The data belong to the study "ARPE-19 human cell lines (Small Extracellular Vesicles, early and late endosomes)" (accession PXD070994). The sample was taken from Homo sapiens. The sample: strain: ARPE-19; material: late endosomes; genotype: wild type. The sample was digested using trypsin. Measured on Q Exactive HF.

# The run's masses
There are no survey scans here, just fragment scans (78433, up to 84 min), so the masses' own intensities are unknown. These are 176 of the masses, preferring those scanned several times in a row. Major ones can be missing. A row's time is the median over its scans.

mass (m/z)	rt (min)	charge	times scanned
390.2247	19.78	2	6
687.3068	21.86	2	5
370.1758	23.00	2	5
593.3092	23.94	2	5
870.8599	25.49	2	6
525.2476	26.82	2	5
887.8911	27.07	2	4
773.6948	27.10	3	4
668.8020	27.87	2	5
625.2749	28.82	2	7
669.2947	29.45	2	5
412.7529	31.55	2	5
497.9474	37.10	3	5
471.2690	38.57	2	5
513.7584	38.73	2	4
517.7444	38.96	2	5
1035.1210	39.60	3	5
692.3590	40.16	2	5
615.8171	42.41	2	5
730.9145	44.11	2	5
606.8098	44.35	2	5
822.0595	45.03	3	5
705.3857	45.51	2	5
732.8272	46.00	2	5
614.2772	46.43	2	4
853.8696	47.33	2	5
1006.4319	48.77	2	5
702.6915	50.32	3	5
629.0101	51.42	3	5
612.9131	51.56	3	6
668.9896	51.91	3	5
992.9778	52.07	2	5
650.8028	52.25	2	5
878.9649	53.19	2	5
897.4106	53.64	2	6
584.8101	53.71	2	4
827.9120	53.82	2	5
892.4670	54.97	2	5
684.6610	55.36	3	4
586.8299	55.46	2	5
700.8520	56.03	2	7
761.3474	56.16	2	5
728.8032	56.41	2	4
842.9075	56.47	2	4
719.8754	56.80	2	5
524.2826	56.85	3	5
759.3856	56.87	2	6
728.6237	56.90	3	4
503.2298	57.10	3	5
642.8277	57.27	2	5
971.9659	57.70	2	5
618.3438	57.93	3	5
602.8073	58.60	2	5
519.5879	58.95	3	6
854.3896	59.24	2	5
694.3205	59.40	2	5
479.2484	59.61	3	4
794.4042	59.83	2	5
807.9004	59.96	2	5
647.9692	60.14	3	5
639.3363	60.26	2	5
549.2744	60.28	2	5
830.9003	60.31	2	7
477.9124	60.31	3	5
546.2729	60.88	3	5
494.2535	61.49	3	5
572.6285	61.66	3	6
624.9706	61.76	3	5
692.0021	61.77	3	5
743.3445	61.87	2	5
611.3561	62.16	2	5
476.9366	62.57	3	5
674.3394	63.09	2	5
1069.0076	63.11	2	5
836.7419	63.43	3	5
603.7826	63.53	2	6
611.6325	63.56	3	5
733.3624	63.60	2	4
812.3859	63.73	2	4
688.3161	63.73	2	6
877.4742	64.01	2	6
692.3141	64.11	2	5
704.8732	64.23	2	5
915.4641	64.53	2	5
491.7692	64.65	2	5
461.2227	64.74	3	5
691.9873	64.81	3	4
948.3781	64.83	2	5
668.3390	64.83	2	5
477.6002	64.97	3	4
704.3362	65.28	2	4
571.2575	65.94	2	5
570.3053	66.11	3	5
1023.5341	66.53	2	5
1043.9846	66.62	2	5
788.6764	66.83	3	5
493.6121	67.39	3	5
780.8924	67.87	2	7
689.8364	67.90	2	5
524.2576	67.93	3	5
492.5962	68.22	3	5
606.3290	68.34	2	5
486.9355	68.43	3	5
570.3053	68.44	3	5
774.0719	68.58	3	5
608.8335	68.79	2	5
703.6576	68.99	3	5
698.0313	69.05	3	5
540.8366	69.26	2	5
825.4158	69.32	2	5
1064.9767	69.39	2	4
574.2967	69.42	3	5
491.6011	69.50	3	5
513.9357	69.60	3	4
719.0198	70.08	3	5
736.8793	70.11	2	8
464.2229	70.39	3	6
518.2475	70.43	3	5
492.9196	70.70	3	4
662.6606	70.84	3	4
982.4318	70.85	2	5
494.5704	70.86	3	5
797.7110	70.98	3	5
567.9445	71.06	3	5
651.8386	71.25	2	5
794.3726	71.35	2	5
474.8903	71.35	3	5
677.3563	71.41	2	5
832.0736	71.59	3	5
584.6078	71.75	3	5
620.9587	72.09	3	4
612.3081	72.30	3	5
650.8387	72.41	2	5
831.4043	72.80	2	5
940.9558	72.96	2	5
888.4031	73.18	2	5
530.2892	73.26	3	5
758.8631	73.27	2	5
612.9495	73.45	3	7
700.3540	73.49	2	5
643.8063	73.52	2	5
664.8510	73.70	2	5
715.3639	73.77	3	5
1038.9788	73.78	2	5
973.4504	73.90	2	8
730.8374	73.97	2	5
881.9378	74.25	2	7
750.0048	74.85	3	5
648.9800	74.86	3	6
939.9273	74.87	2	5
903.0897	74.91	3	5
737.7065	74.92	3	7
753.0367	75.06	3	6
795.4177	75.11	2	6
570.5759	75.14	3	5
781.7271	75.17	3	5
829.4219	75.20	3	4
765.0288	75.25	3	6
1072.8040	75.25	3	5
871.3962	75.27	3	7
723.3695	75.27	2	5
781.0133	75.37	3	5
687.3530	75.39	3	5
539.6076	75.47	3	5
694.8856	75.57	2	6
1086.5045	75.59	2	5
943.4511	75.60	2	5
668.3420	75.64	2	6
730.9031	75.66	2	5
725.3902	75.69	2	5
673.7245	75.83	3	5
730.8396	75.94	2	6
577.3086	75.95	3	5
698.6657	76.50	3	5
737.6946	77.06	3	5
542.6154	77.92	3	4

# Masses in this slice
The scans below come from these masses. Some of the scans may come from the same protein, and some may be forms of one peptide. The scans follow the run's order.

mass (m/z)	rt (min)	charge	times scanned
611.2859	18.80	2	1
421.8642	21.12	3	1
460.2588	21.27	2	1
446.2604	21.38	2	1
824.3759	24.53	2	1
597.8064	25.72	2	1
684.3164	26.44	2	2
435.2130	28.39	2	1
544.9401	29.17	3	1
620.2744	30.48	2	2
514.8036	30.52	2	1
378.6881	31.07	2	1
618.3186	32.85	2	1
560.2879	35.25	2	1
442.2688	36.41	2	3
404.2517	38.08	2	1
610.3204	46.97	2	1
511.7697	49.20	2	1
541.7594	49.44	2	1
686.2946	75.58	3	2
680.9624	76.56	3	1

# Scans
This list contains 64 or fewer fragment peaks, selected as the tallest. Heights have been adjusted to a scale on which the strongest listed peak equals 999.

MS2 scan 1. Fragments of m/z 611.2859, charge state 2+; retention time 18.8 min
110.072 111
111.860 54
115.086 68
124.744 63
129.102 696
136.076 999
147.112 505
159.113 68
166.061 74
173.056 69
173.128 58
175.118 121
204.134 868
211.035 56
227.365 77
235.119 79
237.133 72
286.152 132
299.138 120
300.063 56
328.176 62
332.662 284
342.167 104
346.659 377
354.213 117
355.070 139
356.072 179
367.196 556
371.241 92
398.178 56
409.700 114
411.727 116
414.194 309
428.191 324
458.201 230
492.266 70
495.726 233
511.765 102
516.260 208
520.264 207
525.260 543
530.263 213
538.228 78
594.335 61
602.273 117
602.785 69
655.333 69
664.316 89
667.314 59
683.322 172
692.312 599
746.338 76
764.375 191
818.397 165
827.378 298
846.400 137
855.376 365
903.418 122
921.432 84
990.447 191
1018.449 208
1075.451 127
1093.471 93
Call: GDERPHYYGK, probability 0.99
Source protein: Choline transporter-like protein 2 (SLC44A2, Q8IWA5)
Assigned peaks:
| m/z | ion |
|---|---|
| 136.076 | Imm-Y |
| 204.134 | y2 |
| 129.102 | y1-H2O |
| 692.312 | b6 |
| 367.196 | y3 |
| 525.260 | y8^2+ |
| 147.112 | y1 |
| 346.659 | b6^2+ |
| 855.376 | b7 |
| 428.191 | b7^2+ |
| 827.378 | a7 |
| 458.201 | b4 |
| 530.263 | y4 |
| 1018.449 | b8 |
| 516.260 | y8-H2O^2+ |
| 520.264 | internal-ERPH |
| 990.447 | a8 |
| 764.375 | y6 |
| 286.152 | internal-ER |
| 1075.451 | b9 |
| 602.273 | p-H2O^2+ |
| 110.072 | Imm-H |
| 664.316 | a6 |
| 235.119 | internal-PH |
| 538.228 | b9^2+ |
| 173.056 | b2 |
| 667.314 | y5 |

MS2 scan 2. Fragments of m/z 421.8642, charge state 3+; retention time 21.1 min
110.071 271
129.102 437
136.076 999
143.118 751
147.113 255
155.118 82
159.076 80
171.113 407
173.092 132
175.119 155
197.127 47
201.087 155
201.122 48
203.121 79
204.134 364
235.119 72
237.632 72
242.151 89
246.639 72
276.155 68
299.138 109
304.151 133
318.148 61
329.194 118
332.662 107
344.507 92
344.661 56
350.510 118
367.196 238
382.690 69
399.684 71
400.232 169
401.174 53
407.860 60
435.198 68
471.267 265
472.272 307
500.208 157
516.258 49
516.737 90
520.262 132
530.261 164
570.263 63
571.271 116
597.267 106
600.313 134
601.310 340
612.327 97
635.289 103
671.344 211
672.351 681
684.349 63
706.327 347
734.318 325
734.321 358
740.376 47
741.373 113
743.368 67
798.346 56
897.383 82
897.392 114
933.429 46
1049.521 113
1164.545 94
Relative to scan 1, this peptide measures about 42.01 Da heavier. Recurring here: scan 1's y1, y2, y3 and y4. Moved by the same mass: that scan's b4 to 500.208, b6 to 734.321, b7 to 897.383.
Call: (ac)-GDERPHYYGK, probability 0.99
Source protein: Choline transporter-like protein 2 (SLC44A2, Q8IWA5)
Assigned peaks:
| m/z | ion |
|---|---|
| 136.076 | Imm-Y |
| 129.102 | y1-H2O |
| 204.134 | y2 |
| 734.321 | b6 |
| 706.327 | a6 |
| 110.071 | Imm-H |
| 147.113 | y1 |
| 367.196 | y3 |
| 530.261 | y4 |
| 500.208 | b4 |
| 520.262 | internal-ERPH |
| 350.510 | y8^3+ |
| 1049.521 | y8 |
| 299.138 | b5^2+ |
| 597.267 | b5 |
| 1164.545 | y9 |
| 897.383 | b7 |
| 382.690 | y6^2+ |
| 516.258 | y8-H2O^2+ |
Further peaks fit a co-eluting peptide: GLAEAAGPR [z=2] - b2 171.113, y1 175.119, b3 242.151, y3 329.194, y4 400.232, y5 471.267, y6 600.313, y7 671.344

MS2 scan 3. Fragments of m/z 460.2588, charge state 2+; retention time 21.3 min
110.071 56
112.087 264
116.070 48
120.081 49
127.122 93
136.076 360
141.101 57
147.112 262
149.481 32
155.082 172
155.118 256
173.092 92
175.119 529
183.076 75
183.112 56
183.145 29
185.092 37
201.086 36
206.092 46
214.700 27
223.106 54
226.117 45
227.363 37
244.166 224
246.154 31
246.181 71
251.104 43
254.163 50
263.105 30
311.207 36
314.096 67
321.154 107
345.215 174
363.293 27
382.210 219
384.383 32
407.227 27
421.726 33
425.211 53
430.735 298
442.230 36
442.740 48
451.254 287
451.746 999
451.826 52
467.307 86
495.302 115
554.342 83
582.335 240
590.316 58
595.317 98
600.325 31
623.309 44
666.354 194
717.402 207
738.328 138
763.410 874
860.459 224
Call: RPAGISYR, probability 0.99
Source protein: Two pore channel protein 1 (TPCN1, Q9ULQ1)
Assigned peaks:
| m/z | ion |
|---|---|
| 451.746 | p-NH3^2+ |
| 763.410 | y7 |
| 175.119 | y1 |
| 136.076 | Imm-Y |
| 451.254 | p-H2O^2+ |
| 112.087 | Imm-R-NH3 |
| 582.335 | b6 |
| 382.210 | y7^2+ |
| 666.354 | y6 |
| 495.302 | b5 |
| 321.154 | y2-NH3 |
| 595.317 | y5 |
| 467.307 | a5 |
| 554.342 | a6 |
| 223.106 | internal-SY-CO |
| 425.211 | y3 |
| 254.163 | b2 |
| 226.117 | internal-PAG |
| 251.104 | internal-SY |

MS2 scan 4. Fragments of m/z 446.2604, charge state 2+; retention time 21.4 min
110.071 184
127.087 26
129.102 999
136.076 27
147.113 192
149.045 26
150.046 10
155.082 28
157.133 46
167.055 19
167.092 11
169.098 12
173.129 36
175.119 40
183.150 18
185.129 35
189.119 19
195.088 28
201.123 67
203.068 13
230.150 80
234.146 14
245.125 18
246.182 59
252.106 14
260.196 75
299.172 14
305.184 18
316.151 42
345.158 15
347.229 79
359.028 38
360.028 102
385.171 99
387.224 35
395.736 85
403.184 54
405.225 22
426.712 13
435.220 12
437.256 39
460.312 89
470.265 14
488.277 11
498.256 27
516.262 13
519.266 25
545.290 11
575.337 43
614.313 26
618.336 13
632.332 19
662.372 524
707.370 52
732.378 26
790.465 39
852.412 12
Call: TKSDLSLK, probability 0.99
Source protein: Two pore channel protein 1 (TPCN1, Q9ULQ1)
Assigned peaks:
| m/z | ion |
|---|---|
| 129.102 | y1-H2O |
| 662.372 | y6 |
| 147.113 | y1 |
| 460.312 | y4 |
| 395.736 | y7^2+ |
| 230.150 | b2 |
| 347.229 | y3 |
| 260.196 | y2 |
| 403.184 | internal-SDLS |
| 575.337 | y5 |
| 316.151 | internal-SDL |
| 790.465 | y7 |
| 437.256 | p-H2O^2+ |
| 387.224 | y7-NH3^2+ |
| 614.313 | b6-H2O |
| 632.332 | b6 |
| 299.172 | b3-H2O |
| 545.290 | b5 |

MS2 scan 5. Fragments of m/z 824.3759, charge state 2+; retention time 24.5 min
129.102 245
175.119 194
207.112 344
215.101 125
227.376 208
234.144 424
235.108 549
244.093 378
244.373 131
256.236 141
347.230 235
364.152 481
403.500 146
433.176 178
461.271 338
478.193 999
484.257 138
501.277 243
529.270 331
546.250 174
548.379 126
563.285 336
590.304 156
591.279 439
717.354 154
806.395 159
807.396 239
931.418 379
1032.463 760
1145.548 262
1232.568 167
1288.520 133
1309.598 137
Call: VDNSSLTGES(fo)EPQTR, probability 0.30; VDNSSLTGESEPQT(fo)R, probability 0.10; VDNSSLT(fo)GESEPQTR, probability 0.05
The site of the modification is ambiguous.
Source protein: Sodium/potassium-transporting ATPase subunit alpha-1 (ATP1A1, P05023) (or a close relative), if the peptide is right
Assigned peaks (top candidate):
| m/z | ion |
|---|---|
| 1032.463 | y9 |
| 931.418 | y8 |
| 1145.548 | y10 |
| 501.277 | y4 |
| 175.119 | y1 |
| 1232.568 | y11 |
| 717.354 | b7 |
| 484.257 | y4-NH3 |
| 215.101 | b2 |

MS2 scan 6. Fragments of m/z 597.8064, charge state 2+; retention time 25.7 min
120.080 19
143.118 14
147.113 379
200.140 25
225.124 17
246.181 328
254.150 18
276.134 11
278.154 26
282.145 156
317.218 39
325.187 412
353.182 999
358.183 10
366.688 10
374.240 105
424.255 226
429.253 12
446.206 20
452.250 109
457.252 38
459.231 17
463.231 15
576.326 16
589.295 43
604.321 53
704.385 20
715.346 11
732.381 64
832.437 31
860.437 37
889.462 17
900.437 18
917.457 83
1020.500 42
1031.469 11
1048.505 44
Call: RNSVFQQGMK, probability 0.99
Source protein: Sodium/potassium-transporting ATPase subunit alpha-1 (ATP1A1, P05023) (or a close relative)
Assigned peaks:
| m/z | ion |
|---|---|
| 147.113 | y1 |
| 917.457 | b8 |
| 732.381 | b6 |
| 604.321 | b5 |
| 1048.505 | b9 |
| 589.295 | p-NH3^2+ |
| 1020.500 | y9-H2O |
| 457.252 | b4 |
| 860.437 | b7 |
| 832.437 | a7 |
| 278.154 | y2 |
| 446.206 | y4-NH3 |
| 704.385 | a6 |
| 120.080 | Imm-F |
| 900.437 | b8-NH3 |
| 459.231 | b8^2+ |
| 889.462 | a8 |
| 576.326 | a5 |
| 463.231 | y4 |
| 429.253 | a4 |
| 715.346 | b6-NH3 |
| 1031.469 | b9-NH3 |
| 366.688 | b6^2+ |
| 358.183 | b3 |

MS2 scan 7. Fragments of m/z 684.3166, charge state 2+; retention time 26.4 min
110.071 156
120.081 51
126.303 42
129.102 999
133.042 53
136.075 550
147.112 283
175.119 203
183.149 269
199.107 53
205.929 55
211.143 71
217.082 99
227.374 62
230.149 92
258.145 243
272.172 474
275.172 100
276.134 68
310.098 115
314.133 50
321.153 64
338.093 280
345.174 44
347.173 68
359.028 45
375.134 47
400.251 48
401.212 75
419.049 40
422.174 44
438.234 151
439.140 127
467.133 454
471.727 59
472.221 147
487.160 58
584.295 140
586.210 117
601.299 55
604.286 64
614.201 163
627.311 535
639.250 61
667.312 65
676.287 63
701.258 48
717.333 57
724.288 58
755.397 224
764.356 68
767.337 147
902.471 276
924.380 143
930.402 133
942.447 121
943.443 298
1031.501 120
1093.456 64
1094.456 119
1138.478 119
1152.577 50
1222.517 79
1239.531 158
Call: KTDVC(cam)YYYQK, probability 0.99
Source protein: Beta-galactoside alpha-2,6-sialyltransferase 1 (ST6GAL1, P15907)
Assigned peaks:
| m/z | ion |
|---|---|
| 129.102 | y1-H2O |
| 136.075 | Imm-Y |
| 147.112 | y1 |
| 258.145 | y2-NH3 |
| 1239.531 | y9 |
| 438.234 | y3 |
| 767.337 | b6 |
| 924.380 | y6 |
| 930.402 | b7 |
| 1138.478 | y8 |
| 275.172 | y2 |
| 230.149 | b2 |
| 1222.517 | y9-NH3 |
| 764.356 | y5 |
| 1093.456 | b8 |
| 604.286 | b5 |
| 487.160 | internal-C(cam)YY |
| 601.299 | y4 |
| 133.042 | Imm-C(cam) |
| 375.134 | internal-DVC(cam) |
| 345.174 | b3 |

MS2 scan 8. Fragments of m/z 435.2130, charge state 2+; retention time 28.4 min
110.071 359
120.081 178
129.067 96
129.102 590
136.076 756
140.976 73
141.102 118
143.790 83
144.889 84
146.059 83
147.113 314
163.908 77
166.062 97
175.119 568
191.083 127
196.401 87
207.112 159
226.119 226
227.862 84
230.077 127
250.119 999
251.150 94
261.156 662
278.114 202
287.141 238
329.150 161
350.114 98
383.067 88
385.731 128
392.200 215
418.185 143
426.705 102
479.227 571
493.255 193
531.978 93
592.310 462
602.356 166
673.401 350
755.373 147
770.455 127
Call: NYLSMNK, probability 0.99
Source protein: Beta-galactoside alpha-2,6-sialyltransferase 1 (ST6GAL1, P15907)
Assigned peaks:
| m/z | ion |
|---|---|
| 250.119 | a2 |
| 136.076 | Imm-Y |
| 261.156 | y2 |
| 129.102 | y1-H2O |
| 479.227 | y4 |
| 592.310 | y5 |
| 147.113 | y1 |
| 392.200 | y3 |
| 278.114 | b2 |
| 755.373 | y6 |
| 426.705 | p-NH3^2+ |

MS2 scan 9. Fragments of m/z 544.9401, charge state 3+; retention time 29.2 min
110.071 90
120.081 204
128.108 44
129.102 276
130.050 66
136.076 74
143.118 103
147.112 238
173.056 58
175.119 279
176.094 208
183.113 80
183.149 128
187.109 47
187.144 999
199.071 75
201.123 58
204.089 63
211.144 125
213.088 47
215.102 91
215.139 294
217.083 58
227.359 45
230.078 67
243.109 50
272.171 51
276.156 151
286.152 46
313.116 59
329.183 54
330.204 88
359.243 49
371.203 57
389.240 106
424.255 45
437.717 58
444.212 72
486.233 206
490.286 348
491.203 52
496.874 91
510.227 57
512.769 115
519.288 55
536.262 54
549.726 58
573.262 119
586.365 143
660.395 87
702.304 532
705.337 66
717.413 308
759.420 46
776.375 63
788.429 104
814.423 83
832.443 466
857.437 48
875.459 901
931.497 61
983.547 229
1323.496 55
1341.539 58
Call: KNQDSEVDGGITLEK, probability 0.99
Source protein: Two pore channel protein 1 (TPCN1, Q9ULQ1)
Assigned peaks:
| m/z | ion |
|---|---|
| 702.304 | b6 |
| 832.443 | y8 |
| 490.286 | y4 |
| 717.413 | y7 |
| 129.102 | y1-H2O |
| 147.112 | y1 |
| 486.233 | b4 |
| 276.156 | y2 |
| 573.262 | b5 |
| 389.240 | y3 |
| 660.395 | y6 |
| 814.423 | y8-H2O |
| 230.078 | internal-DGG |
| 371.203 | b3 |
| 329.183 | internal-GGIT |

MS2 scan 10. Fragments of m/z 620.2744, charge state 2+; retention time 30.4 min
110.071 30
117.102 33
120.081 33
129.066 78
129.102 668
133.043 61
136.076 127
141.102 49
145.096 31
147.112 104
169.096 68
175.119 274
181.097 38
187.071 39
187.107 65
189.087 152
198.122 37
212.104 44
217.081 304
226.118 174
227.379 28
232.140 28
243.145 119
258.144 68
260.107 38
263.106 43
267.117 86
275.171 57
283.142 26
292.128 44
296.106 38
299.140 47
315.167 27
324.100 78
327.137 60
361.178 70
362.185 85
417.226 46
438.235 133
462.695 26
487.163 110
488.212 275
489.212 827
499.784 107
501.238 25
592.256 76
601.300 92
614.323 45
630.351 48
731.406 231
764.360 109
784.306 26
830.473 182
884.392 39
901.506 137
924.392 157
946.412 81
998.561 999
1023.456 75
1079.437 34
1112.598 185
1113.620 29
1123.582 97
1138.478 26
Relative to scan 7, the neutral mass is about 128.08 Da lighter. The peaks in common include scan 7's y1, y2, y3, y4, y5, y6 and y8.
Call: TDVC(cam)YYYQK, probability 0.90
Source protein: Beta-galactoside alpha-2,6-sialyltransferase 1 (ST6GAL1, P15907)
Assigned peaks:
| m/z | ion |
|---|---|
| 129.102 | y1-H2O |
| 217.081 | b2 |
| 924.392 | y6 |
| 189.087 | a2 |
| 438.235 | y3 |
| 136.076 | Imm-Y |
| 764.360 | y5 |
| 147.112 | y1 |
| 601.300 | y4 |
| 1023.456 | y7 |
| 258.144 | y2-NH3 |
| 133.043 | Imm-C(cam) |
| 275.171 | y2 |
| 784.306 | b6-H2O |
| 462.695 | y6^2+ |
| 1138.478 | y8 |
Further peaks fit a co-eluting peptide: KNPAVTQLVDR [z=2] - y1 175.119, b2 243.145, y6 731.406, y7 830.473, y8 901.506, y9 998.561, y10 1112.598

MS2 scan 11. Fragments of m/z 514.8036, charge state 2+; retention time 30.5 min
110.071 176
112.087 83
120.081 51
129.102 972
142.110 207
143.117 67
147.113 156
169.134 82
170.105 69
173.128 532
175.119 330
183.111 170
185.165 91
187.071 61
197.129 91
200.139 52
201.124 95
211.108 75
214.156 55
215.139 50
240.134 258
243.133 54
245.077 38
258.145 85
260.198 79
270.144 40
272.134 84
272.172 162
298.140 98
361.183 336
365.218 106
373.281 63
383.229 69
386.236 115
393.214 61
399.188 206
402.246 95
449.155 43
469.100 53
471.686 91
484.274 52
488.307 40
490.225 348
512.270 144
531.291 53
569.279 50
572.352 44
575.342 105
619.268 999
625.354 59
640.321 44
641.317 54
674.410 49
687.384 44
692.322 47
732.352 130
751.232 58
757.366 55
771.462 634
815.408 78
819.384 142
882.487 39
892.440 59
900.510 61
Call: KEPVSDILK, probability 0.99
Source protein: Ectonucleotide pyrophosphatase/phosphodiesterase family member 1 (ENPP1, P22413)
Assigned peaks:
| m/z | ion |
|---|---|
| 129.102 | y1-H2O |
| 771.462 | y7 |
| 240.134 | b2-H2O |
| 147.113 | y1 |
| 386.236 | y7^2+ |
| 575.342 | y5 |
| 258.145 | b2 |
| 260.198 | y2 |
| 373.281 | y3 |
| 900.510 | y8 |
| 674.410 | y6 |
| 488.307 | y4 |
| 882.487 | b8 |

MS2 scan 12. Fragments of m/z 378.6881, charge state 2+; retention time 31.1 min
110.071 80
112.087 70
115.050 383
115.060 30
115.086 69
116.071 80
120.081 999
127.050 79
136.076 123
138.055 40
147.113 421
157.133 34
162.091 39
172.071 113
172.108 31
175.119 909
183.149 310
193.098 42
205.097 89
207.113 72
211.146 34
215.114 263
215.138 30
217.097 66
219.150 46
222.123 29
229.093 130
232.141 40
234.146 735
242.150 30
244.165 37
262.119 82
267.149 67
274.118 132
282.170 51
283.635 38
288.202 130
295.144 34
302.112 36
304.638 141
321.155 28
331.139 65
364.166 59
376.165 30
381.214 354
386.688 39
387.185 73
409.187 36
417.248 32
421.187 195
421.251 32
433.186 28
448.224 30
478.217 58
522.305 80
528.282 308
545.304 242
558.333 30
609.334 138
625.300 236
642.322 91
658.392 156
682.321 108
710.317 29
Call: GGNFFSK, probability 0.99
Source protein: Two pore channel protein 1 (TPCN1, Q9ULQ1)
Assigned peaks:
| m/z | ion |
|---|---|
| 120.081 | Imm-F |
| 234.146 | y2 |
| 147.113 | y1 |
| 115.050 | b2 |
| 381.214 | y3 |
| 528.282 | y4 |
| 625.300 | y5-NH3 |
| 229.093 | b3 |
| 172.071 | internal-GN |
| 682.321 | y6-NH3 |
| 642.322 | y5 |
| 262.119 | internal-NF |
| 267.149 | internal-FF-CO |
| 409.187 | internal-NFF |
| 295.144 | internal-FF |
| 376.165 | b4 |

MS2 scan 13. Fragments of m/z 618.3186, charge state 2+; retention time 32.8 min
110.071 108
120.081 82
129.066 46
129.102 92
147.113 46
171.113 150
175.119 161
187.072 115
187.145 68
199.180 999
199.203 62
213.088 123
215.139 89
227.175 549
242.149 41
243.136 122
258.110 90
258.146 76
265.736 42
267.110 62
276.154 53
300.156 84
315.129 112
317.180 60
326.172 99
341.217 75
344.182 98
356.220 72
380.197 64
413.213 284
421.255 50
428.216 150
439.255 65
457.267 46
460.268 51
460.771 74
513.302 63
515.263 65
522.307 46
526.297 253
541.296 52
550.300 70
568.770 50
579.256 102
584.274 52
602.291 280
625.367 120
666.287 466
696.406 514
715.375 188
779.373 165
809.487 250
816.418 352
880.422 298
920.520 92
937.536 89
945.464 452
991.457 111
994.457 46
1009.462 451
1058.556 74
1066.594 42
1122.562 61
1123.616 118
Call: LLETLSQM(ox)ER, probability 0.99
Source protein: Two pore channel protein 1 (TPCN1, Q9ULQ1)
Assigned peaks:
| m/z | ion |
|---|---|
| 199.180 | a2 |
| 227.175 | b2 |
| 666.287 | y5 |
| 945.464 | y8-CH4SO |
| 1009.462 | y8 |
| 816.418 | y7-CH4SO |
| 880.422 | y7 |
| 602.291 | y5-CH4SO |
| 715.375 | y6-CH4SO |
| 779.373 | y6 |
| 175.119 | y1 |
| 991.457 | y8-H2O |
| 579.256 | y4 |
| 326.172 | internal-LET-H2O |
| 344.182 | internal-LET |
| 1058.556 | y9-CH4SO |
| 356.220 | b3 |
| 439.255 | b4-H2O |
| 457.267 | b4 |
Further peaks fit a co-eluting peptide: LGEQIAVIHEK [z=2] - y1 147.113, b2 171.113, y2 276.154, b3 300.156, y3 413.213, b4 428.216, y4 526.297, b5 541.296, y5 625.367, y6 696.406, y7 809.487, y9 1066.594, y10 1123.616

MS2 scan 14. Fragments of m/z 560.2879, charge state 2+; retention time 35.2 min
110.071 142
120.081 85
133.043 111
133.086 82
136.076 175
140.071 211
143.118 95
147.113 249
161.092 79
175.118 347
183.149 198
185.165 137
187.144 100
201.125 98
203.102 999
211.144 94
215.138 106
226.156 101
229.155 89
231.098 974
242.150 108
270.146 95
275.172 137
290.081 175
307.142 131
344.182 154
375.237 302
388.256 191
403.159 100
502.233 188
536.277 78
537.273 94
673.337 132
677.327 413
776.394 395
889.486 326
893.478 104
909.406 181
Call: TELVC(cam)ELQK, probability 0.99
Source protein: Polyamine-transporting ATPase 13A2 (ATP13A2, Q9NQ11)
Assigned peaks:
| m/z | ion |
|---|---|
| 203.102 | a2 |
| 231.098 | b2 |
| 677.327 | y5 |
| 776.394 | y6 |
| 889.486 | y7 |
| 147.113 | y1 |
| 388.256 | y3 |
| 502.233 | internal-ELVC(cam) |
| 290.081 | internal-C(cam)E |
| 344.182 | b3 |
| 275.172 | y2 |
| 133.043 | Imm-C(cam) |
| 242.150 | internal-LQ |

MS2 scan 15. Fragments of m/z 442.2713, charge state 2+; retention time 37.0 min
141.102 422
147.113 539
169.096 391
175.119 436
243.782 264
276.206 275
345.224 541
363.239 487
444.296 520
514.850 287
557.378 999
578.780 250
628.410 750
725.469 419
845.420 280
Call: TGPALVLGR, probability 0.99
Source protein: Polyamine-transporting ATPase 13A2 (ATP13A2, Q9NQ11)
Assigned peaks:
| m/z | ion |
|---|---|
| 557.378 | y5 |
| 628.410 | y6 |
| 345.224 | y3 |
| 444.296 | y4 |
| 363.239 | y7^2+ |
| 175.119 | y1 |
| 141.102 | internal-PA-CO |
| 725.469 | y7 |
| 169.096 | internal-PA |

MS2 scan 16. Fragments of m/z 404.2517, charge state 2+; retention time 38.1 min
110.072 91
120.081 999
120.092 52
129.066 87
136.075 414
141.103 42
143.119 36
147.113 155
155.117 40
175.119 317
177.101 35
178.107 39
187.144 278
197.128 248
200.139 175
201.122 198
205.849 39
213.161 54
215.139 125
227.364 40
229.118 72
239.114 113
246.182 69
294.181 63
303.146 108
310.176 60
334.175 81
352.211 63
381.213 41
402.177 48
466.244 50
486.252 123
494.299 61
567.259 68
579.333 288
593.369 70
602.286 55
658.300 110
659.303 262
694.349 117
Call: TLVLAYK, probability 0.98
Source protein: Phospholipid-transporting ATPase ID (ATP8B2, P98198)
Assigned peaks:
| m/z | ion |
|---|---|
| 136.075 | Imm-Y |
| 187.144 | a2 |
| 197.128 | b2-H2O |
| 147.113 | y1 |
| 215.139 | b2 |
| 593.369 | y5 |
| 494.299 | y4 |
| 310.176 | y2 |
| 381.213 | y3 |

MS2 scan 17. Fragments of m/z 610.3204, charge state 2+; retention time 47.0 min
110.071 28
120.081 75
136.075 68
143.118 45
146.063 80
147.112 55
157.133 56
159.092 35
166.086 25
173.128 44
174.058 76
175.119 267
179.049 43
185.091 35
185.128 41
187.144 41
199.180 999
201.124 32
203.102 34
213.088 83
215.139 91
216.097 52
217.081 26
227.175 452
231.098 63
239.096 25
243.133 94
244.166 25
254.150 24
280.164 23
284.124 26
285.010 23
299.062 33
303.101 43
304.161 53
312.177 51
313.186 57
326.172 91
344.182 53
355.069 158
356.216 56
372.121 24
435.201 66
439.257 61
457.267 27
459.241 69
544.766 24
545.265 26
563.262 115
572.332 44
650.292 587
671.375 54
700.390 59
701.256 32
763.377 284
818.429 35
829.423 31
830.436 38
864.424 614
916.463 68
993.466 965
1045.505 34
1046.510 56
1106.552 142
Against scan 13, this peptide measures about 16.00 Da lighter. The peaks in common include that scan's b2, b3, b4 and y1. Moved by the same mass: scan 13's y4 to 563.262, y5 to 650.292, y6 to 763.377, y7 to 864.424, y8 to 993.466.
Call: LLETLSQMER, probability 0.99
Source protein: Two pore channel protein 1 (TPCN1, Q9ULQ1)
Assigned peaks:
| m/z | ion |
|---|---|
| 199.180 | a2 |
| 993.466 | y8 |
| 864.424 | y7 |
| 650.292 | y5 |
| 227.175 | b2 |
| 763.377 | y6 |
| 175.119 | y1 |
| 1106.552 | y9 |
| 563.262 | y4 |
| 243.133 | internal-LE |
| 215.139 | internal-TL |
| 326.172 | internal-LET-H2O |
| 213.088 | internal-ET-H2O |
| 435.201 | y3 |
| 231.098 | internal-ET |
| 439.257 | b4-H2O |
| 356.216 | b3 |
| 344.182 | internal-LET |
| 304.161 | y2 |
| 216.097 | internal-SQ |
| 173.128 | internal-LS-CO |
| 187.144 | internal-TL-CO |
| 203.102 | internal-ET-CO |
| 201.124 | internal-LS |
| 457.267 | b4 |
| 545.265 | y9-NH3^2+ |

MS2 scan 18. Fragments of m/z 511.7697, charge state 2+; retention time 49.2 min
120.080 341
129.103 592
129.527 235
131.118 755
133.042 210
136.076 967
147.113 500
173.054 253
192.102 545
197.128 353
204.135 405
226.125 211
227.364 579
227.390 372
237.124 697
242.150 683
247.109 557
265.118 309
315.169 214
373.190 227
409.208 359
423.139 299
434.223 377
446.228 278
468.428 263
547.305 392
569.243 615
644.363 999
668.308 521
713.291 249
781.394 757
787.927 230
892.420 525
Call: LQLVC(cam)FDK, probability 0.99
Source protein: Polyamine-transporting ATPase 13A2 (ATP13A2, Q9NQ11)
Assigned peaks:
| m/z | ion |
|---|---|
| 781.394 | y6 |
| 242.150 | b2 |
| 569.243 | y4 |
| 129.103 | y1-H2O |
| 892.420 | y7-NH3 |
| 668.308 | y5 |
| 147.113 | y1 |
| 409.208 | y3 |
| 120.080 | Imm-F |
| 446.228 | y7-H2O^2+ |
| 373.190 | internal-LVC(cam) |
| 133.042 | Imm-C(cam) |

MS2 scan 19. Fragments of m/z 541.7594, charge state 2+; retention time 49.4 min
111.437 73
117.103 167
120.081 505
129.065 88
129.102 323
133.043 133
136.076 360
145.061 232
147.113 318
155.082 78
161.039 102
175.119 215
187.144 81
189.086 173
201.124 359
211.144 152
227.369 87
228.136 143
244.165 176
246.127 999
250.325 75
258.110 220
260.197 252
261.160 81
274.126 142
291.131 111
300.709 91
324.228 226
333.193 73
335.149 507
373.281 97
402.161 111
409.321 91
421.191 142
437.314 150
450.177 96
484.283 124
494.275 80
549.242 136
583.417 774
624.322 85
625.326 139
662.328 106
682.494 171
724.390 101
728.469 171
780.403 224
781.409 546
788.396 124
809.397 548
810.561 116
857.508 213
Call: C(cam)IFLVDC(cam)R, probability 0.99
Source protein: Two pore channel protein 1 (TPCN1, Q9ULQ1)
Assigned peaks:
| m/z | ion |
|---|---|
| 246.127 | a2 |
| 809.397 | y6 |
| 335.149 | y2 |
| 120.081 | Imm-F |
| 175.119 | y1 |
| 421.191 | b3 |
| 274.126 | b2 |
| 549.242 | y4 |
| 133.043 | a1 |
| 662.328 | y5 |
| 450.177 | y3 |

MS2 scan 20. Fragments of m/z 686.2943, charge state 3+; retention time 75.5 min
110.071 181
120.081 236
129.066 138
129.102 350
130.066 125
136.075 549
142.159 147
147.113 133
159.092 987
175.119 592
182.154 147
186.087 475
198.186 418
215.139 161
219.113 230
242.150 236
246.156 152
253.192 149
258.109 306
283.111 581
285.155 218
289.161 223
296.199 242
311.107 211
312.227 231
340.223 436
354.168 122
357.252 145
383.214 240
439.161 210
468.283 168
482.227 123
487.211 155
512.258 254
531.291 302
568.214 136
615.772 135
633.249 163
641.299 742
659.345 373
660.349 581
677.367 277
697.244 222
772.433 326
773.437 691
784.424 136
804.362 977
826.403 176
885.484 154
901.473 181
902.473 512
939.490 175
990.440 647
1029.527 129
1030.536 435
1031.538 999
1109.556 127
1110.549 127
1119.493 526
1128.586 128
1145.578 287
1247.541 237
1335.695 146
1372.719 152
Call: M(ox)YQEEIQEWYEEHAR, probability 0.99
Source protein: Two pore channel protein 1 (TPCN1, Q9ULQ1)
Assigned peaks:
| m/z | ion |
|---|---|
| 159.092 | Imm-W |
| 804.362 | y6 |
| 641.299 | y5 |
| 990.440 | y7 |
| 175.119 | y1 |
| 283.111 | a2 |
| 136.075 | Imm-Y |
| 1119.493 | y8 |
| 512.258 | y4 |
| 383.214 | y3 |
| 1247.541 | y9 |
| 697.244 | b5 |
| 311.107 | b2 |
| 439.161 | b3 |
| 110.071 | Imm-H |
| 633.249 | b5-CH4SO |
| 487.211 | y7-NH3^2+ |
| 246.156 | y2 |
| 568.214 | b4 |

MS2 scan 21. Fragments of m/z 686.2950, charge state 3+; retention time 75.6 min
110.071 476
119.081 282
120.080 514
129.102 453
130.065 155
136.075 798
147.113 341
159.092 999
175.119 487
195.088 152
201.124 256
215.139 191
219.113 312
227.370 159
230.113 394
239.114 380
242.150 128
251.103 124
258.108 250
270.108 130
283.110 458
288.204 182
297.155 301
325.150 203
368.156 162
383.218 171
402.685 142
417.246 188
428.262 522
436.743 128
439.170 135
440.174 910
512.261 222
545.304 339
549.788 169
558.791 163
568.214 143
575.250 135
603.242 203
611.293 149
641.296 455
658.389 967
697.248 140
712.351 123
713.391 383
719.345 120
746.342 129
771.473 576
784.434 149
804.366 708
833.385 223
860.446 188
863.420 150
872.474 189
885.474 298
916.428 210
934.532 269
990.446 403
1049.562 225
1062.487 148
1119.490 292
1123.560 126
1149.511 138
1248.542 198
Same precursor as scan 20 and at about the same time. Shared peaks include that scan's b5, y1, y3, y4, y5, y6, y7 and y8.
Call: M(ox)YQEEIQEWYEEHAR, probability 0.99
Source protein: Two pore channel protein 1 (TPCN1, Q9ULQ1)
Assigned peaks:
| m/z | ion |
|---|---|
| 159.092 | Imm-W |
| 136.075 | Imm-Y |
| 804.366 | y6 |
| 175.119 | y1 |
| 110.071 | Imm-H |
| 283.110 | a2 |
| 641.296 | y5 |
| 990.446 | y7 |
| 1119.490 | y8 |
| 512.261 | y4 |
| 383.218 | y3 |
| 568.214 | b4 |
| 402.685 | y6^2+ |
| 697.248 | b5 |
| 439.170 | b3 |
| 746.342 | b6-CH4SO |

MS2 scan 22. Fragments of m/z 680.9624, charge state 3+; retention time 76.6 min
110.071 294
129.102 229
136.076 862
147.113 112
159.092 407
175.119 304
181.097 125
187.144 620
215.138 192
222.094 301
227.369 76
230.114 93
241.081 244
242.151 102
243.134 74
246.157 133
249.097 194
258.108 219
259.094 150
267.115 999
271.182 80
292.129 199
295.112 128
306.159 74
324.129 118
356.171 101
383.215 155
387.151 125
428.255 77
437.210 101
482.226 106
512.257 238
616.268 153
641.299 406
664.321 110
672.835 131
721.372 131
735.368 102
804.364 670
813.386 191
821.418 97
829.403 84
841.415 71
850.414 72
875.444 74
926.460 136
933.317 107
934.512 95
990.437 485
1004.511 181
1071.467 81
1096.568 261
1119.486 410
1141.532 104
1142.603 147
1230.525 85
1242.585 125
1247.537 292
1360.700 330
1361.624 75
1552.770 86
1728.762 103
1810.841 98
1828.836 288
Against scan 20, the neutral mass is about 16.00 Da lighter. The peaks in common include scan 20's y2, y3, y4, y5, y6, y7, y8 and y9. Shifted by that mass: scan 20's b2 to 295.112.
Call: MYQEEIQEWYEEHAR, probability 0.99
Source protein: Two pore channel protein 1 (TPCN1, Q9ULQ1)
Assigned peaks:
| m/z | ion |
|---|---|
| 267.115 | a2 |
| 136.076 | Imm-Y |
| 804.364 | y6 |
| 990.437 | y7 |
| 1119.486 | y8 |
| 159.092 | Imm-W |
| 641.299 | y5 |
| 175.119 | y1 |
| 110.071 | Imm-H |
| 1247.537 | y9 |
| 241.081 | internal-EE-H2O |
| 512.257 | y4 |
| 258.108 | internal-QE |
| 292.129 | internal-YQ |
| 215.138 | internal-EI-CO |
| 383.215 | y3 |
| 259.094 | internal-EE |
| 246.157 | y2 |
| 295.112 | b2 |
| 387.151 | internal-QEE |
| 1728.762 | y13-H2O |
| 242.151 | internal-IQ |
| 230.114 | internal-QE-CO |
| 1230.525 | y9-NH3 |
| 243.134 | internal-EI |

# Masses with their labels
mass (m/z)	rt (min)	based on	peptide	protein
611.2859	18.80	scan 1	GDERPHYYGK	SLC44A2
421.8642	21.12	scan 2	(ac)-GDERPHYYGK	SLC44A2
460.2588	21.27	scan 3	RPAGISYR	TPCN1
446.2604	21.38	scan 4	TKSDLSLK	TPCN1
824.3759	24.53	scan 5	VDNSSLTGES(fo)EPQTR (only a guess)	ATP1A1 (or a close relative), if the peptide is right
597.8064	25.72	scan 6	RNSVFQQGMK	ATP1A1 (or a close relative)
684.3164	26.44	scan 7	KTDVC(cam)YYYQK	ST6GAL1
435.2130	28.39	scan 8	NYLSMNK	ST6GAL1
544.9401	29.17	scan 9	KNQDSEVDGGITLEK	TPCN1
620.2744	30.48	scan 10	TDVC(cam)YYYQK	ST6GAL1
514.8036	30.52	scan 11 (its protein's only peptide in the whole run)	KEPVSDILK	ENPP1 (rests on one peptide)
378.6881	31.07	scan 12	GGNFFSK	TPCN1
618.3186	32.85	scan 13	LLETLSQM(ox)ER	TPCN1
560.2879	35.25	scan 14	TELVC(cam)ELQK	ATP13A2
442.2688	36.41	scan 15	TGPALVLGR	ATP13A2
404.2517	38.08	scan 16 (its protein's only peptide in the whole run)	TLVLAYK	ATP8B2 (rests on one peptide)
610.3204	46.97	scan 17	LLETLSQMER	TPCN1
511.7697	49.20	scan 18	LQLVC(cam)FDK	ATP13A2
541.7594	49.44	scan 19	C(cam)IFLVDC(cam)R	TPCN1
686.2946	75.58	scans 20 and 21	M(ox)YQEEIQEWYEEHAR	TPCN1
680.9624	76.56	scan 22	MYQEEIQEWYEEHAR	TPCN1

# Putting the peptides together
- Scans 3, 4, 9, 12, 13, 17, 19, 20, 21 and 22: 7 peptides of Two pore channel protein 1 (TPCN1, Q9ULQ1). These scans cover residues 206-213, 354-361, 467-473, 699-713, 740-749 and 764-786 of its 816 residues.
- Scans 7, 8 and 10: 3 peptides of Beta-galactoside alpha-2,6-sialyltransferase 1 (ST6GAL1, P15907). These scans cover residues 115-121 and 349-358 of its 406 residues.
- Scans 14, 15 and 18: 3 peptides of Polyamine-transporting ATPase 13A2 (ATP13A2, Q9NQ11). These scans cover residues 507-514, 860-868 and 981-989 of its 1180 residues.